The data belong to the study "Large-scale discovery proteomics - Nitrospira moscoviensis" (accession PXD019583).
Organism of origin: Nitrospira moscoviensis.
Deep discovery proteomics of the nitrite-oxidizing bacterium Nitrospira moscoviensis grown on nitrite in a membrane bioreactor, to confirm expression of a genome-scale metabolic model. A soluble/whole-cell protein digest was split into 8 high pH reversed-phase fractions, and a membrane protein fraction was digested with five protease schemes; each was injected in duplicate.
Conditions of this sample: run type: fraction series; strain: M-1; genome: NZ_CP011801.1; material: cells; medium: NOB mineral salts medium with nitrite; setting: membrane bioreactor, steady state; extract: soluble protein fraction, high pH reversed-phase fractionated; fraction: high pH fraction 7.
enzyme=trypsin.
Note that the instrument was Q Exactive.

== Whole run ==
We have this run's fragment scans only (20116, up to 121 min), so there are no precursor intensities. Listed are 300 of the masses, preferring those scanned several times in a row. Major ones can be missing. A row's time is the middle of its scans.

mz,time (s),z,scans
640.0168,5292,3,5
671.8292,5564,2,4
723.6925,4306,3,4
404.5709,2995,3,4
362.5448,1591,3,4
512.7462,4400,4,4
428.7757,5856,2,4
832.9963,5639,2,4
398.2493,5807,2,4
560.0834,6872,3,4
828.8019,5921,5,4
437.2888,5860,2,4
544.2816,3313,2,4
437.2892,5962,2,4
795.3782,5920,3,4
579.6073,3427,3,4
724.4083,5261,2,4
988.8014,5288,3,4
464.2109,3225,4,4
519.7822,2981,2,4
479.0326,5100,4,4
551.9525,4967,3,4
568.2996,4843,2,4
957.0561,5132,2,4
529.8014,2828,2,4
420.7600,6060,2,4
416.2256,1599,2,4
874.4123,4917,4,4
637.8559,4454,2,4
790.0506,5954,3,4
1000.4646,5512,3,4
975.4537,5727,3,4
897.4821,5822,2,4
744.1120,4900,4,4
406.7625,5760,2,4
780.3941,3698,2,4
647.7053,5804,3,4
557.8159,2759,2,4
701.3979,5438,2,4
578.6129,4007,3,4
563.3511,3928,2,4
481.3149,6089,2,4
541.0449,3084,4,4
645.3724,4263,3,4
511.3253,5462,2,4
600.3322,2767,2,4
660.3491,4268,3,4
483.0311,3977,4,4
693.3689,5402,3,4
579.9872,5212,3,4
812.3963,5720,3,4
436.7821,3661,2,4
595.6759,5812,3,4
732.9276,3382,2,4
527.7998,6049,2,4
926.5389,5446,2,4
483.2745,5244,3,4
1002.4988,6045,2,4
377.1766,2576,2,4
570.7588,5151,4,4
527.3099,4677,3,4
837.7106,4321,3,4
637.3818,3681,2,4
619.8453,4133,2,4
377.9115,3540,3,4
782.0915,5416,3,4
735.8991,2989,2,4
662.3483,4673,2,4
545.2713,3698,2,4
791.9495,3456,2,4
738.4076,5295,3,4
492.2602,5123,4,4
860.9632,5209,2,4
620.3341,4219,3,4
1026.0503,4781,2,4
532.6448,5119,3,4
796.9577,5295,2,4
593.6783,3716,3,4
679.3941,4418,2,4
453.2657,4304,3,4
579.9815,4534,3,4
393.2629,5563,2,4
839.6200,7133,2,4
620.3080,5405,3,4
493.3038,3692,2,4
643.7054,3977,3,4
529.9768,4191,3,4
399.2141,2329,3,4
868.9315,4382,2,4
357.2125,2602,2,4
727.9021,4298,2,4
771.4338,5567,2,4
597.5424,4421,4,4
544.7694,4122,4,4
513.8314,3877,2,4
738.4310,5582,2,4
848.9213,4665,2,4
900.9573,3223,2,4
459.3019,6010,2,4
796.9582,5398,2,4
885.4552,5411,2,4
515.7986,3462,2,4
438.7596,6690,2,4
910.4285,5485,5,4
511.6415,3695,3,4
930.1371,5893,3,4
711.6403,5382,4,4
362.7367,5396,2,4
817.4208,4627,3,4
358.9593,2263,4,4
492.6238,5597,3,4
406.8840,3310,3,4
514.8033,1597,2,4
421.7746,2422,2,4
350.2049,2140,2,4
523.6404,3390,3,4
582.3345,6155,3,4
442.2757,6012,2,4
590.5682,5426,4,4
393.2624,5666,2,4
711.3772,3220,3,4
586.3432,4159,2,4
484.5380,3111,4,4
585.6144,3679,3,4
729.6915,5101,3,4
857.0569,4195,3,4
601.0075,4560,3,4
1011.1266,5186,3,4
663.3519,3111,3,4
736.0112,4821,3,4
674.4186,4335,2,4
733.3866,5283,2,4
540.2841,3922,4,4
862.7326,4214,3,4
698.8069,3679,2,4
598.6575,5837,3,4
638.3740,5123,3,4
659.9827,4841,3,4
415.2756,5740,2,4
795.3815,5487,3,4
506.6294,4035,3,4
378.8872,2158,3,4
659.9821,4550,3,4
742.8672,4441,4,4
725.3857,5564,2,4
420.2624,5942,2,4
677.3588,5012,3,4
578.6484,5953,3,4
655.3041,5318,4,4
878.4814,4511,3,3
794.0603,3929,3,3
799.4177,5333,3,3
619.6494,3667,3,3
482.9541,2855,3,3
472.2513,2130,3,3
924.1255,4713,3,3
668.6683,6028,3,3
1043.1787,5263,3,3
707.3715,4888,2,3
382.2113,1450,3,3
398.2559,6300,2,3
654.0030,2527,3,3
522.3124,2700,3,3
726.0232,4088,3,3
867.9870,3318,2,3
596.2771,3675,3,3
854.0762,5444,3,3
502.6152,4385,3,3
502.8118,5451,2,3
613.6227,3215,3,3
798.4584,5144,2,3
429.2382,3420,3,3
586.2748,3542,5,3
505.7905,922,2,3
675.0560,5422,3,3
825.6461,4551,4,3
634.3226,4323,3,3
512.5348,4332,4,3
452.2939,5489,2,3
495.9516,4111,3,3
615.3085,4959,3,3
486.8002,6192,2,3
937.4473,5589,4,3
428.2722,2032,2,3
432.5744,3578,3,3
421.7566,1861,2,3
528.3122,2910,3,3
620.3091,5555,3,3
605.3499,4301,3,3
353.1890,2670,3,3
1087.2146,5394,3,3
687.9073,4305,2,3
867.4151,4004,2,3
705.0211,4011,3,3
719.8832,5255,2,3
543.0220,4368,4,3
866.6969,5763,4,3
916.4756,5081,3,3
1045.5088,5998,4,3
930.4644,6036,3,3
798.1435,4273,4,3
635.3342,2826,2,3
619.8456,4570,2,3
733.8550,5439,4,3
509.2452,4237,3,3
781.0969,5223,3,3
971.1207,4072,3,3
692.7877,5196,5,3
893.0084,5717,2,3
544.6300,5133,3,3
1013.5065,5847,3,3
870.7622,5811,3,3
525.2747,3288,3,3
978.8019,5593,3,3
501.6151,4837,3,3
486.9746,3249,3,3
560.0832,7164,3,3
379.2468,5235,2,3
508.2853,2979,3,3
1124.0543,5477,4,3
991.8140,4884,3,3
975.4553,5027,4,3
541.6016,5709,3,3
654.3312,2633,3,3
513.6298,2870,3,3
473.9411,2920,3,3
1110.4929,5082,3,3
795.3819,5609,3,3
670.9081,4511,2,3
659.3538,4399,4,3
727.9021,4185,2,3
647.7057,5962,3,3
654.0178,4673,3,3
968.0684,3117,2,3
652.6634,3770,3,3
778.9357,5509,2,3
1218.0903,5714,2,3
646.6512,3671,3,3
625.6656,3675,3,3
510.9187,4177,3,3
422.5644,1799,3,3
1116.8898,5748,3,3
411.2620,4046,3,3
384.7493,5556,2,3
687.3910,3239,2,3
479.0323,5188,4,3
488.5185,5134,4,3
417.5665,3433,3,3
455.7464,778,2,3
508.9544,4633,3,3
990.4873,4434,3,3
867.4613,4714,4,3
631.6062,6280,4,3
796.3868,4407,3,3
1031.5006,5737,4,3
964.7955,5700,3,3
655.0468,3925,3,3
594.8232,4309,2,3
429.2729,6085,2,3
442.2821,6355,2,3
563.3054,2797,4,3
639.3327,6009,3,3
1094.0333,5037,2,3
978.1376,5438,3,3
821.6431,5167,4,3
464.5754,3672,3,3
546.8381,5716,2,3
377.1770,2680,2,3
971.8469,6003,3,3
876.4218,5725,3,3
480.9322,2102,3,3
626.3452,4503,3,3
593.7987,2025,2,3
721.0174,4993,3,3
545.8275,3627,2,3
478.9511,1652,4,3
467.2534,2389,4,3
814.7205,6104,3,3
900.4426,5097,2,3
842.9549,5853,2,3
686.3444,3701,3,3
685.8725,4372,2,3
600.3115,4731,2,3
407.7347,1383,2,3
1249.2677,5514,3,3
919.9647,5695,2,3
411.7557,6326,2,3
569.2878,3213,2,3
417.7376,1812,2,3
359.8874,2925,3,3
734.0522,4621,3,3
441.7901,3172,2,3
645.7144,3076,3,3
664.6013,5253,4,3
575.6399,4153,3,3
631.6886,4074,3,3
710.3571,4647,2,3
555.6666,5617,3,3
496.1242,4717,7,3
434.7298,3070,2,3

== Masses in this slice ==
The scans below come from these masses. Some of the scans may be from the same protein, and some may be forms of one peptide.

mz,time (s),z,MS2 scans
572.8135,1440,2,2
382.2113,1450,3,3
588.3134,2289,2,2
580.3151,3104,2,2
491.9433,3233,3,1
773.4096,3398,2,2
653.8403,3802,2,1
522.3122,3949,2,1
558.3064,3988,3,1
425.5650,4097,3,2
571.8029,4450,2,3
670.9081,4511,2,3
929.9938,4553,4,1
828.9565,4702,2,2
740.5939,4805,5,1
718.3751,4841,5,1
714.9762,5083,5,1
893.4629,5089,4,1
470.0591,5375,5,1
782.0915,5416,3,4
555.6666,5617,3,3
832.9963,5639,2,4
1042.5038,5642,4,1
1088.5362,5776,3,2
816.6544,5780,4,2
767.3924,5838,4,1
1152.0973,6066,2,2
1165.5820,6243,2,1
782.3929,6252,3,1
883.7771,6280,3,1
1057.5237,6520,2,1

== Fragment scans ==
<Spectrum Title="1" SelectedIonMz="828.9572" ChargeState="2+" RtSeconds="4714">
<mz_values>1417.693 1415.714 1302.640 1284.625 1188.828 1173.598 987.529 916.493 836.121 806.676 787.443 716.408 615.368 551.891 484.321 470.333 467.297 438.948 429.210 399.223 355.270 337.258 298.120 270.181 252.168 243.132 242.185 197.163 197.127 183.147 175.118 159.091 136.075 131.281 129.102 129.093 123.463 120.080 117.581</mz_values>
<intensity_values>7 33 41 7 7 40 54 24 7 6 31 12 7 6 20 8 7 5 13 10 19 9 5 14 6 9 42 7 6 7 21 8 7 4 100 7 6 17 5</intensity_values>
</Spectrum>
Rank 1: LKIEWAEATMPVLR, probability 99%
Annotation: 175.118 y1 +R, 615.368 y5, 716.408 y6 +T, 787.443 y7 +A, 916.493 y8 +E, 987.529 y9 +A, 1302.640 y11 +EW, 1415.714 y12 +I, 242.185 b2 +LK, 355.270 b3 +I, 484.321 b4 +E, 1173.598 b10, 467.297 y4-NH3, 1284.625 y11-H2O, 337.258 b3-H2O, 197.127 internal PV, 243.132 internal IE, 429.210 internal IEW, 159.091 imm. W

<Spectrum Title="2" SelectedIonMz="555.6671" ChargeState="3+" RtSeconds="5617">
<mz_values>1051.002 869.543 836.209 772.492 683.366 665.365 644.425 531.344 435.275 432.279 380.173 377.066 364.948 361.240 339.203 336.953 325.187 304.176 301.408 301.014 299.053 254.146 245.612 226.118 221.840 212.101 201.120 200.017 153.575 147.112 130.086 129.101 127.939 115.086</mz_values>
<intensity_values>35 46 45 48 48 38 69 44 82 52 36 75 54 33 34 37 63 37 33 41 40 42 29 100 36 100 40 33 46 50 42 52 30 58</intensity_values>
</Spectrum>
Rank 1: LPNISASIPQLVATIK, probability 99%
Annotation: 147.112 y1 +K, 361.240 y3 +TI, 432.279 y4 +A, 531.344 y5 +V, 644.425 y6 +L, 772.492 y7 +Q, 869.543 y8 +P, 435.275 y8++, 325.187 b3 +LPN, 683.366 b7, 129.101 y1-H2O, 130.086 y1-NH3, 665.365 b7-H2O, 339.203 internal IPQ

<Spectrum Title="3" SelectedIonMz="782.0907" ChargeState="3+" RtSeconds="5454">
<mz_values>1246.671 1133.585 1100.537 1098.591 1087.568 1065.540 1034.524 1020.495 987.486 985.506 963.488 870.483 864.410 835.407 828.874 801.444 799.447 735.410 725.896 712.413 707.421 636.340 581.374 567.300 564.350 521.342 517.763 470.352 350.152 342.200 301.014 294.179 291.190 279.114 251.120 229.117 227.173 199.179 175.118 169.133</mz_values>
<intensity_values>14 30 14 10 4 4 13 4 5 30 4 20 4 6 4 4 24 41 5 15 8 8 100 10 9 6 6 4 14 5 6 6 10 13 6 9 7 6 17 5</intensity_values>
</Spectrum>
Rank 1: GITNLHVPSDVIIDASMPPVIR, probability 99%
Annotation: 175.118 y1 +R, 581.374 y5, 291.190 y5++, 712.413 y6 +M, 799.447 y7 +S, 870.483 y8 +A, 985.506 y9 +D, 1098.591 y10 +I, 1087.568 y20++, 636.340 b6, 735.410 b7 +V, 1034.524 b10 +PSD, 517.763 b10++, 1133.585 b11 +V, 567.300 b11++, 1246.671 b12 +I, 564.350 y5-NH3, 199.179 internal II-CO, 227.173 internal II, 229.117 internal ID, 294.179 internal PPV, 342.200 internal IID

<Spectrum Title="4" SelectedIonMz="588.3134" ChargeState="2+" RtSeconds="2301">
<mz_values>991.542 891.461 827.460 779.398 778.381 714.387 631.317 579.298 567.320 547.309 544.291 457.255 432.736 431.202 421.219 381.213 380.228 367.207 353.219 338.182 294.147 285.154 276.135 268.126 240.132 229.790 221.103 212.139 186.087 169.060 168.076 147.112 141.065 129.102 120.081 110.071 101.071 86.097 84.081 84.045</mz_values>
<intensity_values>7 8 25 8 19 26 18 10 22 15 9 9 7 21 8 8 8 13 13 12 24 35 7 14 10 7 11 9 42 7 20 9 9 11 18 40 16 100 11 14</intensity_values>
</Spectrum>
Rank 1: QGVLFSLHM[Oxidation]K, probability 99%
Annotation: 147.112 y1 +K, 294.147 y2 +M[Oxidation], 431.202 y3 +H, 544.291 y4 +L, 631.317 y5 +S, 778.381 y6 +F, 891.461 y7 +L, 186.087 b2 +QG, 285.154 b3 +V, 129.102 y1-H2O, 276.135 y2-H2O, 367.207 y3-CH4SO, 567.320 y5-CH4SO, 714.387 y6-CH4SO, 168.076 b2-H2O, 169.060 b2-NH3, 268.126 b3-NH3, 380.228 b4-H2O, 381.213 b4-NH3, 432.736 b8-H2O++, 101.071 a1, 579.298 p-H2O++, 338.182 internal SLH, 84.045 imm. Q-NH3, 84.081 imm. K-NH3, 86.097 imm. L/I, 110.071 imm. H, 120.081 imm. F

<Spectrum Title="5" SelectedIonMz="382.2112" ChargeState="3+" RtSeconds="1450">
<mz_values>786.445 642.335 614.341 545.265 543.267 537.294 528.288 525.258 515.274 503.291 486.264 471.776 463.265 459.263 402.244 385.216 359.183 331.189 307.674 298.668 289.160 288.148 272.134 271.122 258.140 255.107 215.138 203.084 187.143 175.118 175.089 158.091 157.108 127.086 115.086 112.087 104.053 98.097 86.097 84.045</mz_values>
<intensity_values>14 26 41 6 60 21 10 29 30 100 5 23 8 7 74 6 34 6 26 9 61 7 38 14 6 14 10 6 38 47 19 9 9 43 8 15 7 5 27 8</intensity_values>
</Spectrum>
Rank 1: AMRPSVTLNR, probability 99%
Annotation: 175.118 y1 +R, 289.160 y2 +N, 402.244 y3 +L, 503.291 y4 +T, 786.445 y7 +PSV, 471.776 y8++ +R, 537.294 y9++ +M, 203.084 b2 +AM, 359.183 b3 +R, 543.267 b5 +PS, 272.134 b5++, 642.335 b6 +V, 157.108 y1-H2O, 158.091 y1-NH3, 385.216 y3-NH3, 486.264 y4-NH3, 463.265 y8-NH3++, 528.288 y9-H2O++, 525.258 b5-H2O, 175.089 a2, 331.189 a3, 515.274 a5, 614.341 a6, 187.143 internal TL-CO, 215.138 internal TL, 288.148 internal MR, 86.097 imm. L/I, 104.053 imm. M, 112.087 imm. R-NH3

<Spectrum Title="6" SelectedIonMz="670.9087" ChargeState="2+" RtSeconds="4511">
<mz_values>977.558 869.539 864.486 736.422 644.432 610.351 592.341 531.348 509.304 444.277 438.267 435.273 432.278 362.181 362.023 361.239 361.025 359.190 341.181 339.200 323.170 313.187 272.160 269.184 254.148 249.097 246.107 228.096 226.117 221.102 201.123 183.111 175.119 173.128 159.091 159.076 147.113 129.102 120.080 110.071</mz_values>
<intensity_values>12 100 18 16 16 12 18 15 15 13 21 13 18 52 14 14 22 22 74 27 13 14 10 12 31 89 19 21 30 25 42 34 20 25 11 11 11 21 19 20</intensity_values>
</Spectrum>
Against scan 2, the neutral mass is about 324.18 Da lighter. Recurring here: that scan's y1, y3, y4, y5, y6, y8 and y8++. Shifted by that mass: scan 2's b7 to 359.190 (b4 here).
Rank 1: ISASIPQLVATIK, probability 99%
Annotation: 147.113 y1 +K, 361.239 y3 +TI, 432.278 y4 +A, 531.348 y5 +V, 644.432 y6 +L, 869.539 y8 +PQ, 435.273 y8++, 201.123 b2 +IS, 272.160 b3 +A, 359.190 b4 +S, 129.102 y1-H2O, 183.111 b2-H2O, 254.148 b3-H2O, 341.181 b4-H2O, 173.128 a2, 159.076 internal SA, 226.117 internal PQ, 228.096 internal SAS-H2O, 246.107 internal SAS, 339.200 internal IPQ, 438.267 internal PQLV, 509.304 internal PQLVA, 610.351 internal PQLVAT

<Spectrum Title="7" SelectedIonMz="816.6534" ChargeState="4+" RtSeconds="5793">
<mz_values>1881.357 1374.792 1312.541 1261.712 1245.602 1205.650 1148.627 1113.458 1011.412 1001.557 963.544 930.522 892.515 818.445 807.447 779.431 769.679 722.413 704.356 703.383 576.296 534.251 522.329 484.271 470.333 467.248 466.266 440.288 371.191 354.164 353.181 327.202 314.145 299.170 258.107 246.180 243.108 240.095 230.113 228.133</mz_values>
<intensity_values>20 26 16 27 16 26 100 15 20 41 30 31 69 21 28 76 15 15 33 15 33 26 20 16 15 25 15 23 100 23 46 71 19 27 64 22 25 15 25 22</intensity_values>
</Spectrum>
Rank 1: LVNLATAEGHPSSVMDMSFANQALGAEYIVK, probability 90%
Annotation: 246.180 y2 +VK, 522.329 y4 +YI, 722.413 y6 +AE, 779.431 y7 +G, 892.515 y8 +L, 963.544 y9 +A, 1205.650 y11 +NQ, 327.202 b3 +LVN, 440.288 b4 +L, 703.383 y13-H2O++, 258.107 internal AEG, 299.170 internal NLA, 314.145 internal ANQ, 371.191 internal PSSV

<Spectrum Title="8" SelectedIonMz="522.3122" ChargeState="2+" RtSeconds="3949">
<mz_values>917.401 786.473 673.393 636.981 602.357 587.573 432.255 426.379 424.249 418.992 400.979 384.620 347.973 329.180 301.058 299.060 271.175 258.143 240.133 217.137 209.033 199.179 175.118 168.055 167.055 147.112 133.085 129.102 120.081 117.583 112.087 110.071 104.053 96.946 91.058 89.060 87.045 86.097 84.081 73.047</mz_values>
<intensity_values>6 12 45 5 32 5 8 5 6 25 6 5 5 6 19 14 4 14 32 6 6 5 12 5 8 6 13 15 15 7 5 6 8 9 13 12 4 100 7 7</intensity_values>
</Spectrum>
Rank 1: GSLLAGLGSIR, probability 99%
Annotation: 175.118 y1 +R, 432.255 y4 +GSI, 602.357 y6 +GL, 673.393 y7 +A, 786.473 y8 +L, 258.143 b3 +GSL, 271.175 y2-NH3, 240.133 b3-H2O, 424.249 b5-H2O, 86.097 imm. L/I, 112.087 imm. R-NH3

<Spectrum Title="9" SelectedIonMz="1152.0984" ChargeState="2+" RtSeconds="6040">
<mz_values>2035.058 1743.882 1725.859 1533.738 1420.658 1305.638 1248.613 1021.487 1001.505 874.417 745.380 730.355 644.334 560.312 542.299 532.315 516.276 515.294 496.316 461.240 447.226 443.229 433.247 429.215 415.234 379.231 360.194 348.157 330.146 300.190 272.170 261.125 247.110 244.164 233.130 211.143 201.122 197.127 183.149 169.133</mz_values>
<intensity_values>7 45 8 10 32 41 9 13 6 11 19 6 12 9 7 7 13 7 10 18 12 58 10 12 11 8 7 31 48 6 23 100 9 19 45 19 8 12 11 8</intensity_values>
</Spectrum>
Rank 1: M[Oxidation]LSIVPLLN[Deamidated]GGGLFETGAGGSAPK, probability 99%
Annotation: 244.164 y2 +PK, 516.276 y6, 644.334 y8 +GA, 745.380 y9 +T, 874.417 y10 +E, 1021.487 y11 +F, 1248.613 y14 +GGL, 1305.638 y15 +G, 1420.658 y16 +N[Deamidated], 1533.738 y17 +L, 1743.882 y19 +PL, 261.125 b2 +M[Oxidation]L, 348.157 b3 +S, 461.240 b4 +I, 560.312 b5 +V, 1725.859 y19-H2O, 197.127 b2-CH4SO, 330.146 b3-H2O, 443.229 b4-H2O, 542.299 b5-H2O, 233.130 a2, 433.247 a4, 532.315 a5, 183.149 internal PL-CO, 201.122 internal LS, 211.143 internal PL, 300.190 internal SIV

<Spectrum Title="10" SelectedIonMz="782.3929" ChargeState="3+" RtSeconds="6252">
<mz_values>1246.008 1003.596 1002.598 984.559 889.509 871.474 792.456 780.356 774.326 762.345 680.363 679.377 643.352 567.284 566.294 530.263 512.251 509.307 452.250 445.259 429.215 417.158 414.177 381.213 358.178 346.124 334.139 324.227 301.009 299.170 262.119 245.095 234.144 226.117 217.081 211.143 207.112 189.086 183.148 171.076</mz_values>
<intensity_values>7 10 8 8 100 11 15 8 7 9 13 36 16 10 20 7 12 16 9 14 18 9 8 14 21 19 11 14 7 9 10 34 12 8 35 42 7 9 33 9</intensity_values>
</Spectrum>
Rank 1: TDEAPM[Oxidation]LATYSFLPIINAFSK, probability 99%
Annotation: 234.144 y2 +SK, 381.213 y3 +F, 452.250 y4 +A, 566.294 y5 +N, 679.377 y6 +I, 792.456 y7 +I, 889.509 y8 +P, 445.259 y8++, 1002.598 y9 +L, 217.081 b2 +TD, 346.124 b3 +E, 417.158 b4 +A, 774.326 b7 +PM[Oxidation]L, 189.086 a2, 183.148 internal LP-CO, 211.143 internal LP, 245.095 internal PM[Oxidation], 299.170 internal INA, 324.227 internal LPI, 358.178 internal PM[Oxidation]L, 429.215 internal APM[Oxidation]L, 509.307 internal PIINA, 530.263 internal PM[Oxidation]LAT

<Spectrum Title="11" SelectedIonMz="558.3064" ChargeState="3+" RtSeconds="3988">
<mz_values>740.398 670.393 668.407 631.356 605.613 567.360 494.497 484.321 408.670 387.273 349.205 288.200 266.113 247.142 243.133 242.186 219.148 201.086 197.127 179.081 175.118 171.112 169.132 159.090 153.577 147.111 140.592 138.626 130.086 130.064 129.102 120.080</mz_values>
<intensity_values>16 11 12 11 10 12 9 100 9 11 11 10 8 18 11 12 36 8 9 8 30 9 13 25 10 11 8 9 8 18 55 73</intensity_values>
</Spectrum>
Against scan 1, the neutral mass is about 16.00 Da heavier. Shared peaks include scan 1's b2, b4 and y1. Shifted by that mass: scan 1's y5 to 631.356.
Rank 1: LKIEWAEATM[Oxidation]PVLR, probability 99%
Annotation: 175.118 y1 +R, 288.200 y2 +L, 387.273 y3 +V, 631.356 y5 +M[Oxidation]P, 242.186 b2 +LK, 484.321 b4 +IE, 670.393 b5 +W, 567.360 y5-CH4SO, 668.407 y6-CH4SO, 169.132 b3-H2O++, 159.090 imm. W

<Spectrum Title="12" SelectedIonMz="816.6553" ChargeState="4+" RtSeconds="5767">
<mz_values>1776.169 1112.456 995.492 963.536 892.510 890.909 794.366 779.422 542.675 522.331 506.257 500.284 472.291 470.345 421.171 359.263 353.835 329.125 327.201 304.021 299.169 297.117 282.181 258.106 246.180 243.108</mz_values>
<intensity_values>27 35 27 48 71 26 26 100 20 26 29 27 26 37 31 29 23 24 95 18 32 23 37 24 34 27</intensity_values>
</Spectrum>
The same precursor as scan 7 and at about the same time. The peaks in common include scan 7's b3, y2, y4, y7 and y8.
Rank 1: LVNLATAEGHPSSVMDMSFANQALGAEYIVK, probability 60%
Annotation: 246.180 y2 +VK, 359.263 y3 +I, 522.331 y4 +Y, 779.422 y7 +GAE, 892.510 y8 +L, 327.201 b3 +LVN, 243.108 internal NQ, 258.106 internal AEG, 299.169 internal NLA, 421.171 internal GAEY

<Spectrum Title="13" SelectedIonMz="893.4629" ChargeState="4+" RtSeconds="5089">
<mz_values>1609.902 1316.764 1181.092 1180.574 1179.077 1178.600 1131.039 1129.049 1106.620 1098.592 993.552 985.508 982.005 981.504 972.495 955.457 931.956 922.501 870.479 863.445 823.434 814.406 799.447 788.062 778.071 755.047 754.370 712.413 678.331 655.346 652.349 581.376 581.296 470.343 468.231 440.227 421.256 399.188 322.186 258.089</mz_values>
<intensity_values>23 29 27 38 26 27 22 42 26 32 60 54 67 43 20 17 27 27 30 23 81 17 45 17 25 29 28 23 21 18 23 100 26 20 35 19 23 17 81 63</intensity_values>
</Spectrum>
Relative to scan 3, the neutral mass is about 1226.57 Da heavier. Recurring here: scan 3's y5, y6, y7, y8, y9 and y10. Moved by the same mass, divided by the ion's charge: scan 3's b10++ to 1131.039 (b21++ here), b11++ to 1180.574 (b22++ here).
Rank 1: RPPMAMVNSDKGITNLHVPSDVIIDASMPPVIR, probability 90%
Annotation: 581.376 y5, 712.413 y6 +M, 799.447 y7 +S, 870.479 y8 +A, 985.508 y9 +D, 1098.592 y10 +I, 863.445 b16++, 931.956 b17++ +H, 981.504 b18++ +V, 1131.039 b21++ +PSD, 754.370 b21+++, 1180.574 b22++ +V, 972.495 b18-H2O++, 399.188 internal VPSD, 982.005 b18++ M+1

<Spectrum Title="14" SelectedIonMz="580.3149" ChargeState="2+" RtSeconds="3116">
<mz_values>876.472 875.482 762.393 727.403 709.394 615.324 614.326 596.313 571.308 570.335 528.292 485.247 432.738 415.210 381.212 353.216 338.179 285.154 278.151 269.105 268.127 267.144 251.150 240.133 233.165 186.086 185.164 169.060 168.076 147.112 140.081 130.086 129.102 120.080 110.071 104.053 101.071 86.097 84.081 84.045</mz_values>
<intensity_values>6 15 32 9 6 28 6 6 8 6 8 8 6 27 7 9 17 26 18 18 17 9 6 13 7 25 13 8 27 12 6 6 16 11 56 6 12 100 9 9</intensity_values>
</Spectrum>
Relative to scan 4, the neutral mass is about 16.00 Da lighter. Recurring here: that scan's b2, b3 and y1. Moved by the same mass: scan 4's y2 to 278.151, y3 to 415.210, y4 to 528.292, y5 to 615.324, y6 to 762.393.
Rank 1: QGVLFSLHMK, probability 99%
Annotation: 147.112 y1 +K, 278.151 y2 +M, 415.210 y3 +H, 528.292 y4 +L, 615.324 y5 +S, 762.393 y6 +F, 875.482 y7 +L, 186.086 b2 +QG, 285.154 b3 +V, 129.102 y1-H2O, 130.086 y1-NH3, 168.076 b2-H2O, 169.060 b2-NH3, 267.144 b3-H2O, 268.127 b3-NH3, 381.212 b4-NH3, 614.326 b6-H2O, 727.403 b7-H2O, 432.738 b8-H2O++, 101.071 a1, 571.308 p-H2O++, 251.150 internal LH, 269.105 internal HM, 338.179 internal SLH, 485.247 internal FSLH, 84.045 imm. Q-NH3, 84.081 imm. K-NH3, 86.097 imm. L/I, 104.053 imm. M, 110.071 imm. H, 120.080 imm. F

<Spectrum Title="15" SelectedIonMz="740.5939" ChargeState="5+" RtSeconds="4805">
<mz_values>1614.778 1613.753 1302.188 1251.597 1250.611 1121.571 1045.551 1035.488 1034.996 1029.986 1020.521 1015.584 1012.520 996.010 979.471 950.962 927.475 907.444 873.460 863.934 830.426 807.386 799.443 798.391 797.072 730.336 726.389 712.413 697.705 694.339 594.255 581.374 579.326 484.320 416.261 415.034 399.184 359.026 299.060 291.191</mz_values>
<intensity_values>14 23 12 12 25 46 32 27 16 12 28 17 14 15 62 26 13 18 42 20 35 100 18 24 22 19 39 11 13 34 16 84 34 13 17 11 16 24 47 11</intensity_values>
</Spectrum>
Against scan 13, the neutral mass is about 128.11 Da heavier. The peaks in common include that scan's y5, y6 and y7. Shifted by that mass, divided by the ion's charge: scan 13's b17++ to 996.010 (b18++ here), b18++ to 1045.551 (b19++ here), b21+++ to 797.072 (b22+++ here).
Rank 1: KRPPMAMVNSDKGITNLHVPSDVIIDASMPPVIR, probability 60%
Annotation: 484.320 y4, 581.374 y5 +P, 291.191 y5++, 712.413 y6 +M, 799.443 y7 +S, 927.475 b17++, 996.010 b18++ +H, 1045.551 b19++ +V, 797.072 b22+++ +PSD, 399.184 internal VPSD

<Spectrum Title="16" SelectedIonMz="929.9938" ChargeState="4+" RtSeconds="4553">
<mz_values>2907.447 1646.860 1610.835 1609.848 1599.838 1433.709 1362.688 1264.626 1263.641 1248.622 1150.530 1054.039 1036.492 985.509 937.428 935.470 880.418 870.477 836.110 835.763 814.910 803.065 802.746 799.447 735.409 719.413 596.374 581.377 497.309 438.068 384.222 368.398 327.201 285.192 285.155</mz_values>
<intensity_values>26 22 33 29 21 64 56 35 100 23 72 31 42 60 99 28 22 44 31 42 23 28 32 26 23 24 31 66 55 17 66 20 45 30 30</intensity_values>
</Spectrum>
Rank 1: KRPPMAM[Oxidation]VNSDKGITNLHVPSDVIIDASMPPVIR isolated at M+2, probability 30%; alternatively KRPPM[Oxidation]AMVNSDKGITNLHVPSDVIIDASMPPVIR isolated at M+2, probability 25%
Positional isomers that this scan does not fully resolve.
Annotation (best match): 581.377 y5, 799.447 y7 +SM, 870.477 y8 +A, 985.509 y9 +D, 1609.848 y15, 935.470 b17++

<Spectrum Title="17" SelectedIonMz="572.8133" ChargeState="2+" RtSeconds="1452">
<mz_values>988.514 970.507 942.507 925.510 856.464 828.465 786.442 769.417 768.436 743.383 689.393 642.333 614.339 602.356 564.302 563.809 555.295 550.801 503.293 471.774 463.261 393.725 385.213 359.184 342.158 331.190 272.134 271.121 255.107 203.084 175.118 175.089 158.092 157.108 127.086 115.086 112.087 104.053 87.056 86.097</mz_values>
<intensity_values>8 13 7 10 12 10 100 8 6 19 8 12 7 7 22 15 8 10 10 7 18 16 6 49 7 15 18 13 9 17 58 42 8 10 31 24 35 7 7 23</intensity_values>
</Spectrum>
Same neutral mass as scan 5, at another charge and at about the same time. Recurring here: that scan's b2, b3, b6, y1, y4, y7 and y8++.
Rank 1: AMRPSVTLNR, probability 99%
Annotation: 175.118 y1 +R, 503.293 y4 +TLN, 602.356 y5 +V, 689.393 y6 +S, 786.442 y7 +P, 393.725 y7++, 471.774 y8++ +R, 203.084 b2 +AM, 359.184 b3 +R, 642.333 b6 +PSV, 743.383 b7 +T, 856.464 b8 +L, 970.507 b9 +N, 157.108 y1-H2O, 158.092 y1-NH3, 272.134 y2-NH3, 385.213 y3-NH3, 768.436 y7-H2O, 769.417 y7-NH3, 925.510 y8-NH3, 463.261 y8-NH3++, 342.158 b3-NH3, 175.089 a2, 331.190 a3, 614.339 a6, 942.507 a9, 563.809 p-H2O++, 564.302 p-NH3++, 86.097 imm. L/I, 87.056 imm. N, 104.053 imm. M, 112.087 imm. R-NH3

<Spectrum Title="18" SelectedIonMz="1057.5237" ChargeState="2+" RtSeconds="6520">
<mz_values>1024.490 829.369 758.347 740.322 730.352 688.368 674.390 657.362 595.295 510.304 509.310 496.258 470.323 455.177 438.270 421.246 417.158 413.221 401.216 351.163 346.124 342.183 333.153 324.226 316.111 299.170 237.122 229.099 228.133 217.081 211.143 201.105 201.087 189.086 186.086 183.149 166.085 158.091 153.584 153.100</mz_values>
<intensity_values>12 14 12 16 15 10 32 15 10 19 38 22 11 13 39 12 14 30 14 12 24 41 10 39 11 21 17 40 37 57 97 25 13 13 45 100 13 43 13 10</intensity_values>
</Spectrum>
Compared with scan 10, this peptide measures about 231.12 Da lighter. The peaks in common include scan 10's b2, b3 and b4.
Rank 1: TDEAPMLATYSFLPIINAF, probability 99%
Annotation: 166.085 y1 +F, 237.122 y2 +A, 351.163 y3 +N, 674.390 y6 +PII, 217.081 b2 +TD, 346.124 b3 +E, 417.158 b4 +A, 758.347 b7 +PML, 829.369 b8 +A, 333.153 y3-H2O, 657.362 y6-NH3, 740.322 b7-H2O, 189.086 a2, 299.170 internal INA, 316.111 internal DEA, 324.226 internal LPI, 342.183 internal PML, 413.221 internal APML, 438.270 internal PIIN

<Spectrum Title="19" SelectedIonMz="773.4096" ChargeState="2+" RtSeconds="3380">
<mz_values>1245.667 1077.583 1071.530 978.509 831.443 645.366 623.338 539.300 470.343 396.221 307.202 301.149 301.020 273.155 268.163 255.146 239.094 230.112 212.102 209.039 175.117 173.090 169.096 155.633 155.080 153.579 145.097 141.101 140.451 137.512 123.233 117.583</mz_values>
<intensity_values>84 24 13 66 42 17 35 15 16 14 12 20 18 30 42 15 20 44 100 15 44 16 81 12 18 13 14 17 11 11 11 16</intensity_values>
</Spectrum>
Rank 1: ATGAPAVFWLNKDR, probability 99%
Annotation: 175.117 y1 +R, 645.366 y5, 831.443 y6 +W, 978.509 y7 +F, 1077.583 y8 +V, 1245.667 y10 +PA, 623.338 y10++, 173.090 b2 +AT, 230.112 b3 +G, 301.149 b4 +A, 155.080 b2-H2O, 212.102 b3-H2O, 145.097 a2, 273.155 a4, 141.101 internal AP-CO, 169.096 internal AP, 268.163 internal PAV

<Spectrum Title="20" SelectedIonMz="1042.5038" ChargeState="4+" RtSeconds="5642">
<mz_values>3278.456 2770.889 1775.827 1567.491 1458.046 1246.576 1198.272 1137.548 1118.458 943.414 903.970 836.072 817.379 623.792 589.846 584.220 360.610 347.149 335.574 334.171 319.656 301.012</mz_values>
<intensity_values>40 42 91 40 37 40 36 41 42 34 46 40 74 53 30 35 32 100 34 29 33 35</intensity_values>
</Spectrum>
Rank 1: LC[Carbamidomethyl]ASNPLSTQDDVAAALVQHEGIPTFAIKGEDNTTYYR isolated at M+1, probability 50%
Annotation: 817.379 y6, 1118.458 y9 +GED, 1246.576 y10 +K, 623.792 y10++, 1775.827 y15, 1137.548 y31+++

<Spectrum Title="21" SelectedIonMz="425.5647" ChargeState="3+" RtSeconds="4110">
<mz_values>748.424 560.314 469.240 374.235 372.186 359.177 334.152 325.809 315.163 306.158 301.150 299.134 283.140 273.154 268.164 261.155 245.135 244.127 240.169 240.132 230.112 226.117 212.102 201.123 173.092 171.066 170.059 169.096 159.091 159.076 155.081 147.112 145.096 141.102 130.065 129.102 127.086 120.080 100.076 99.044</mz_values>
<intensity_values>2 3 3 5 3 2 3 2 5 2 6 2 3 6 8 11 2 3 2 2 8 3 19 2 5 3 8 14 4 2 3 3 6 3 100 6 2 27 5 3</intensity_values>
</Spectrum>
Relative to scan 19, the neutral mass is about 271.13 Da lighter. Shared peaks include scan 19's b2, b3 and b4. Moved by the same mass: scan 19's y5 to 374.235 (y3 here), y6 to 560.314 (y4 here).
Rank 1: ATGAPAVFWLNK, probability 99%
Annotation: 147.112 y1 +K, 261.155 y2 +N, 374.235 y3 +L, 560.314 y4 +W, 173.092 b2 +AT, 230.112 b3 +G, 301.150 b4 +A, 469.240 b6 +PA, 129.102 y1-H2O, 244.127 y2-NH3, 155.081 b2-H2O, 212.102 b3-H2O, 283.140 b4-H2O, 145.096 a2, 273.154 a4, 226.117 internal GAP, 240.132 internal APA, 268.164 internal PAV, 120.080 imm. F, 159.091 imm. W

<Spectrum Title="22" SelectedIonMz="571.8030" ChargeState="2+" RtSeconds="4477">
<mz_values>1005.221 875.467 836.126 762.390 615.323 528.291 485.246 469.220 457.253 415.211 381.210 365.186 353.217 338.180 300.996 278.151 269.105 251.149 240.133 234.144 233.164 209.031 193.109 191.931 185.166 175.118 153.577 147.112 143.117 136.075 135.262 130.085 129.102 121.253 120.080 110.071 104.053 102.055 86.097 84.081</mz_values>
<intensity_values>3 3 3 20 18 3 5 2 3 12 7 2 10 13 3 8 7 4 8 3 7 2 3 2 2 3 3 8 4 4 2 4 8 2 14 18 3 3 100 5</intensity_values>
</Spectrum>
Relative to scan 14, the neutral mass is about 17.02 Da lighter. The peaks in common include scan 14's y1, y2, y3, y6 and y7.
Rank 1: [Gln->pyro-Glu]-QGVLFSLHMK, probability 99%
Annotation: 147.112 y1 +K, 278.151 y2 +M, 415.211 y3 +H, 762.390 y6 +FSL, 875.467 y7 +L, 381.210 b4, 528.291 b5 +F, 615.323 b6 +S, 129.102 y1-H2O, 130.085 y1-NH3, 240.133 a3, 353.217 a4, 251.149 internal LH, 269.105 internal HM, 338.180 internal SLH, 469.220 internal SLHM, 485.246 internal FSLH, 84.081 imm. K-NH3, 86.097 imm. L/I, 104.053 imm. M, 110.071 imm. H, 120.080 imm. F

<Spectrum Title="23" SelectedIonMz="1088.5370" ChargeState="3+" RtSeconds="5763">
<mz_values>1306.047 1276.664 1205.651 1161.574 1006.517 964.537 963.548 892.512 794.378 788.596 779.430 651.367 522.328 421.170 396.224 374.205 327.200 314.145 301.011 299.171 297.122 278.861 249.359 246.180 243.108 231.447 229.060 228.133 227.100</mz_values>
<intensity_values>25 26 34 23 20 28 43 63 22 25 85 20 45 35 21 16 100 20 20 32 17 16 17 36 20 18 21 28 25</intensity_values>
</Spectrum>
The same neutral mass as scan 7, at another charge. Shared peaks include scan 7's b3, y2, y4, y7, y8, y9 and y11.
Rank 1: LVNLATAEGHPSSVMDMSFANQALGAEYIVK, probability 90%
Annotation: 246.180 y2 +VK, 522.328 y4 +YI, 651.367 y5 +E, 779.430 y7 +GA, 892.512 y8 +L, 963.548 y9 +A, 1205.651 y11 +NQ, 327.200 b3 +LVN, 1006.517 b10, 228.133 internal NL, 243.108 internal NQ, 299.171 internal NLA, 314.145 internal ANQ, 421.170 internal GAEY

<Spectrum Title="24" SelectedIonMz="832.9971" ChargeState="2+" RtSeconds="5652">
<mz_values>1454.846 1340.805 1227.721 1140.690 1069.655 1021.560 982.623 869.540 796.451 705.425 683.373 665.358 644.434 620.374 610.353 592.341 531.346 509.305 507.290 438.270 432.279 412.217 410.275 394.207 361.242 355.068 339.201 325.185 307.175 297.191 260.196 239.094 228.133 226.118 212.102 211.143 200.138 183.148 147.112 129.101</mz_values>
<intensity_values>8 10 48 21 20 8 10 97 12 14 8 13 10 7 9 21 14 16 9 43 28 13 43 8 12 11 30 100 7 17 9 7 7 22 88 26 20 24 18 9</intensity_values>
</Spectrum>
The same neutral mass as scan 2, at another charge. Shared peaks include scan 2's b3, b7, y1, y3, y4, y5, y6 and y8.
Rank 1: LPNISASIPQLVATIK, probability 99%
Annotation: 147.112 y1 +K, 260.196 y2 +I, 361.242 y3 +T, 432.279 y4 +A, 531.346 y5 +V, 644.434 y6 +L, 869.540 y8 +PQ, 982.623 y9 +I, 1069.655 y10 +S, 1140.690 y11 +A, 1227.721 y12 +S, 1340.805 y13 +I, 1454.846 y14 +N, 211.143 b2 +LP, 325.185 b3 +N, 438.270 b4 +I, 683.373 b7 +SAS, 796.451 b8 +I, 1021.560 b10 +PQ, 129.101 y1-H2O, 307.175 b3-H2O, 507.290 b5-H2O, 665.358 b7-H2O, 183.148 a2, 297.191 a3, 410.275 a4, 200.138 internal NI-CO, 212.102 internal PN, 226.118 internal PQ, 228.133 internal NI, 339.201 internal IPQ, 412.217 internal PNIS, 509.305 internal PQLVA, 610.353 internal PQLVAT

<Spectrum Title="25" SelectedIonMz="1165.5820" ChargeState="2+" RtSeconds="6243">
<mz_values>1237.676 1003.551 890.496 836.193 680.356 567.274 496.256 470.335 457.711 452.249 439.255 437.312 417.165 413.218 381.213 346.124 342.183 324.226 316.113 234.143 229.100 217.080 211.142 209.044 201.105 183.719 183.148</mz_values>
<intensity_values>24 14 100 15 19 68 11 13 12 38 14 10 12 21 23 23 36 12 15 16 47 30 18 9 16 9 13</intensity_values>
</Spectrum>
Against scan 10, this peptide measures about 15.01 Da lighter. The peaks in common include that scan's b2, b3, b4, y2, y3 and y4.
Rank 1: TDEAPMLATYSFLPIIN[Deamidated]AFSK, probability 99%
Annotation: 234.143 y2 +SK, 381.213 y3 +F, 452.249 y4 +A, 567.274 y5 +N[Deamidated], 680.356 y6 +I, 890.496 y8 +PI, 1237.676 y11 +SFL, 217.080 b2 +TD, 346.124 b3 +E, 417.165 b4 +A, 183.148 internal LP-CO, 201.105 internal PM-CO, 211.142 internal LP, 229.100 internal PM, 316.113 internal DEA, 324.226 internal LPI, 342.183 internal PML, 413.218 internal APML, 437.312 internal LPII, 439.255 internal PIIN[Deamidated]

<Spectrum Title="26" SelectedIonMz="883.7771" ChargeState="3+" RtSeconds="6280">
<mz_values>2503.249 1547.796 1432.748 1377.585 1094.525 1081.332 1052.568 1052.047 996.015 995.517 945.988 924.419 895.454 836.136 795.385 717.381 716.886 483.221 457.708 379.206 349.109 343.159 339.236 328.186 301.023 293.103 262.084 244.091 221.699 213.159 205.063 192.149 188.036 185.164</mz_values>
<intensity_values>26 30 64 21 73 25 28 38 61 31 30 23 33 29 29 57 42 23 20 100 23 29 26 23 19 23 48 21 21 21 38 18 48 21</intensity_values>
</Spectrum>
Rank 1: GM[Oxidation]GADVIVTEIDPLKGLEAVMDGFR, probability 99%
Annotation: 379.206 y3 +GFR, 795.385 y7, 924.419 y8 +E, 1094.525 y10 +GL, 1432.748 y13 +PLK, 716.886 y13++, 1547.796 y14 +D, 895.454 y16++ +EI, 945.988 y17++ +T, 995.517 y18++ +V, 1052.047 y19++ +I, 205.063 b2 +GM[Oxidation], 262.084 b3 +G, 483.221 b6-CH4SO, 185.164 internal VI-CO, 213.159 internal VI, 244.091 internal GAD, 328.186 internal DVI, 339.236 internal PLK, 343.159 internal GADV, 717.381 y13++ M+1, 996.015 y18++ M+1

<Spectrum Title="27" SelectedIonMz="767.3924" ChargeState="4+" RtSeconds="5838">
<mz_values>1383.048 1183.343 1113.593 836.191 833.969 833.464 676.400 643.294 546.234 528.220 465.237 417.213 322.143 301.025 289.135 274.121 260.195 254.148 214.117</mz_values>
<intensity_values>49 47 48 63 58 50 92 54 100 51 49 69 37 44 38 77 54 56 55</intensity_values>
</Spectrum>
Rank 1: LC[Carbamidomethyl]ASNPLSTQDDVAAALVQHEGIPTFAIK, probability 60%
Annotation: 260.195 y2 +IK, 676.400 y6, 833.464 y16++, 274.121 b2 +LC[Carbamidomethyl], 546.234 b5 +ASN, 643.294 b6 +P, 528.220 b5-H2O, 214.117 internal AAA, 417.213 internal PTFA, 833.969 y16++ M+1

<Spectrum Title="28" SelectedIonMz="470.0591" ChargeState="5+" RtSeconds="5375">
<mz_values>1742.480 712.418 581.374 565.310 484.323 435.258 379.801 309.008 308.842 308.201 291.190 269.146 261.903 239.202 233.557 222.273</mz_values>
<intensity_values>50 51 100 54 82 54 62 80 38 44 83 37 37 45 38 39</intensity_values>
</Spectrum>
Rank 1: GITNLHVPSDVIIDASMPPVIR isolated at M+2, probability 60%
Annotation: 484.323 y4, 581.374 y5 +P, 291.190 y5++, 712.418 y6 +M

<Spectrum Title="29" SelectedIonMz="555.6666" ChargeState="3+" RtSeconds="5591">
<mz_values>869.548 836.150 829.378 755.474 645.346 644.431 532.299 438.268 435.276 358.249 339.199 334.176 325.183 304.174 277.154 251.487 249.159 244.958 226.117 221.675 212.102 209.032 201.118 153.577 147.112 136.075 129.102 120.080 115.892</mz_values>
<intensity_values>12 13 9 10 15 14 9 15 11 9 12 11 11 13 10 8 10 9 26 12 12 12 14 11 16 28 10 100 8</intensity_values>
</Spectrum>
Same precursor as scan 2 and at about the same time. Recurring here: scan 2's b3, y1, y6, y8 and y8++.
Rank 1: LPNISASIPQLVATIK, probability 90%
Annotation: 147.112 y1 +K, 644.431 y6, 869.548 y8 +PQ, 435.276 y8++, 325.183 b3 +LPN, 438.268 b4 +I, 129.102 y1-H2O, 755.474 y7-NH3

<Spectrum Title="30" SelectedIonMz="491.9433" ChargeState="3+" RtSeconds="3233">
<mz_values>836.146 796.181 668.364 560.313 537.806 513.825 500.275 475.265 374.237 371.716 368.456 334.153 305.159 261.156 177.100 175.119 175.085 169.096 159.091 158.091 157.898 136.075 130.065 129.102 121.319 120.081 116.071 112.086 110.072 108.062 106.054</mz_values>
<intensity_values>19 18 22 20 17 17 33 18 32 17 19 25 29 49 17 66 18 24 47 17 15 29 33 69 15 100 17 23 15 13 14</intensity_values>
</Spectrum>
Relative to scan 21, the neutral mass is about 199.14 Da heavier. Shared peaks include scan 21's y2, y3 and y4. Moved by the same mass: scan 21's b4 to 500.275 (b6 here), b6 to 668.364 (b8 here).
Rank 1: AKATGAPAVFWLNK, probability 90%
Annotation: 261.156 y2 +NK, 374.237 y3 +L, 560.313 y4 +W, 500.275 b6, 668.364 b8 +PA, 129.102 y1-H2O, 120.081 imm. F, 159.091 imm. W

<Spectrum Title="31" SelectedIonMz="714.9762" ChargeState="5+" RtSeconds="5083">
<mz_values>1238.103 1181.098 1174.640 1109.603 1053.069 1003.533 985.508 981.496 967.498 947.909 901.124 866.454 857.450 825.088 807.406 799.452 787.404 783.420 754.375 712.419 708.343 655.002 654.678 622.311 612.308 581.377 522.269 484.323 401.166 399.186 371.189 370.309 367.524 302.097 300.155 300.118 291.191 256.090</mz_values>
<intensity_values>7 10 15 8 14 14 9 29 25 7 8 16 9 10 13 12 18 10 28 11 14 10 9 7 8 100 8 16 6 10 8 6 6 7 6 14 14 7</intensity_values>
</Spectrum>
Same neutral mass as scan 13, at another charge and at about the same time. Recurring here: that scan's b18++, b21+++, y5, y6, y7 and y9.
Rank 1: RPPMAMVNSDKGITNLHVPSDVIIDASMPPVIR, probability 90%
Annotation: 484.323 y4, 581.377 y5 +P, 291.191 y5++, 712.419 y6 +M, 799.452 y7 +S, 985.508 y9 +DA, 981.496 b18++, 654.678 b18+++, 754.375 b21+++ +PSD, 787.404 b22+++ +V, 825.088 b23+++ +I, 901.124 b25+++ +ID, 967.498 y9-H2O, 300.118 internal PSD, 300.155 internal IDA, 399.186 internal VPSD

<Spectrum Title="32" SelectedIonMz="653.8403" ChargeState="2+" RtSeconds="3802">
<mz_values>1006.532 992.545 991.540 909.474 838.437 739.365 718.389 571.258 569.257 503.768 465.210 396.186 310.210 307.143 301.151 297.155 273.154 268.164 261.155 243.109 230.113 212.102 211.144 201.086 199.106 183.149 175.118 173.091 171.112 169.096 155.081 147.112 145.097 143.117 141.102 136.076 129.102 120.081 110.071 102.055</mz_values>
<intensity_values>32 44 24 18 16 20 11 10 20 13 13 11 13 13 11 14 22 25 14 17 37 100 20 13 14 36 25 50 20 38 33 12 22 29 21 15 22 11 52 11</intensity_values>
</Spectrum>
Compared with scan 21, this peptide measures about 31.99 Da heavier. Recurring here: that scan's b2, b3, b4, y1 and y2.
Rank 1: ATGAPAVFW[Dioxidation]LNK, probability 85%
Annotation: 147.112 y1 +K, 261.155 y2 +N, 739.365 y5 +FW[Dioxidation]L, 838.437 y6 +V, 909.474 y7 +A, 1006.532 y8 +P, 503.768 y8++, 173.091 b2 +AT, 230.113 b3 +G, 301.151 b4 +A, 129.102 y1-H2O, 155.081 b2-H2O, 212.102 b3-H2O, 145.097 a2, 273.154 a4, 141.102 internal AP-CO, 143.117 internal AV-CO, 169.096 internal AP, 171.112 internal AV, 268.164 internal PAV, 297.155 internal GAPA, 465.210 internal VFW[Dioxidation], 120.081 imm. F

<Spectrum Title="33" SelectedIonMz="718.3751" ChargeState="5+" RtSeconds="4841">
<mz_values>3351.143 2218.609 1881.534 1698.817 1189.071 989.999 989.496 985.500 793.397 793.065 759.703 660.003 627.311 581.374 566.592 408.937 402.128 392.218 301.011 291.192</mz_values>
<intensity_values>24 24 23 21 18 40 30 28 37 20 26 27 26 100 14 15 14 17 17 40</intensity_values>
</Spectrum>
Rank 1: RPPMAM[Oxidation]VNSDKGITNLHVPSDVIIDASMPPVIR isolated at M+1, probability 30%; alternatively RPPM[Oxidation]AMVNSDKGITNLHVPSDVIIDASMPPVIR isolated at M+1, probability 25%
Positional isomers that this scan does not fully resolve.
Annotation (best match): 581.374 y5, 291.192 y5++, 985.500 y9, 989.496 b18++, 660.003 b18+++, 759.703 b21+++ +PSD, 989.999 b18++ M+1

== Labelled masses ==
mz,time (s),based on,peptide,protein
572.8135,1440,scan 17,AMRPSVTLNR,idh
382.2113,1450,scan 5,AMRPSVTLNR,idh
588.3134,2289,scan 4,QGVLFSLHM[Oxidation]K,idh
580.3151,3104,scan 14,QGVLFSLHMK,idh
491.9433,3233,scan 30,AKATGAPAVFWLNK,idh
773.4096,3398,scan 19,ATGAPAVFWLNKDR,idh
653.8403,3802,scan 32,ATGAPAVFW[Dioxidation]LNK,idh
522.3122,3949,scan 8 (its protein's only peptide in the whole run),GSLLAGLGSIR,PilN domain-containing protein (A0A0K2GFX3) (rests on one peptide)
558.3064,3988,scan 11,LKIEWAEATM[Oxidation]PVLR,ahcY
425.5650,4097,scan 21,ATGAPAVFWLNK,idh
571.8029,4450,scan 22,[Gln->pyro-Glu]-QGVLFSLHMK,idh
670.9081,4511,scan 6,ISASIPQLVATIK,idh
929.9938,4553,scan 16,KRPPMAM[Oxidation]VNSDKGITNLHVPSDVIIDASMPPVIR isolated at M+2 (only a guess),"idh, if the peptide is right"
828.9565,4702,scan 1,LKIEWAEATMPVLR,ahcY
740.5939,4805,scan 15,KRPPMAMVNSDKGITNLHVPSDVIIDASMPPVIR (uncertain),"idh, if the peptide is right"
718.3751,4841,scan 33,RPPMAM[Oxidation]VNSDKGITNLHVPSDVIIDASMPPVIR isolated at M+1 (only a guess),"idh, if the peptide is right"
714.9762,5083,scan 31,RPPMAMVNSDKGITNLHVPSDVIIDASMPPVIR,idh
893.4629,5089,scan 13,RPPMAMVNSDKGITNLHVPSDVIIDASMPPVIR,idh
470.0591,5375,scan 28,GITNLHVPSDVIIDASMPPVIR isolated at M+2 (uncertain),"idh, if the peptide is right"
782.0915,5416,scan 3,GITNLHVPSDVIIDASMPPVIR,idh
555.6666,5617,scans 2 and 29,LPNISASIPQLVATIK,idh
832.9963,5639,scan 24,LPNISASIPQLVATIK,idh
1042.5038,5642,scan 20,LC[Carbamidomethyl]ASNPLSTQDDVAAALVQHEGIPTFAIKGEDNTTYYR isolated at M+1 (uncertain),"ahcY, if the peptide is right"
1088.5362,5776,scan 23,LVNLATAEGHPSSVMDMSFANQALGAEYIVK,ahcY
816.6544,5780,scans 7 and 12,LVNLATAEGHPSSVMDMSFANQALGAEYIVK,ahcY
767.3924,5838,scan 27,LC[Carbamidomethyl]ASNPLSTQDDVAAALVQHEGIPTFAIK (uncertain),"ahcY, if the peptide is right"
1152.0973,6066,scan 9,M[Oxidation]LSIVPLLN[Deamidated]GGGLFETGAGGSAPK,idh
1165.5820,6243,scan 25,TDEAPMLATYSFLPIIN[Deamidated]AFSK,idh
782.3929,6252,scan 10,TDEAPM[Oxidation]LATYSFLPIINAFSK,idh
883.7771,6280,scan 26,GM[Oxidation]GADVIVTEIDPLKGLEAVMDGFR,ahcY
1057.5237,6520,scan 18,TDEAPMLATYSFLPIINAF,idh

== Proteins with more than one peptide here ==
- Scans 1, 7, 11, 23 and 26: 3 peptides of Adenosylhomocysteinase (ahcY, A0A0K2G8F8). These scans cover residues 16-29, 228-252 and 338-368 of its 418 residues. Scans 12, 20 and 27 may belong here too.
- Scans 2, 3, 4, 5, 6, 9, 10, 13, 14, 17, 18, 19, 21, 22, 24, 25, 29, 30, 31 and 32: 12 peptides of Isocitrate dehydrogenase [NADP] (idh, A0A0K2G8E9). These scans cover residues 12-32, 84-99, 247-256, 327-359, 478-493, 566-589 and 727-736 of its 743 residues. Scans 15, 16, 28 and 33 may belong here too.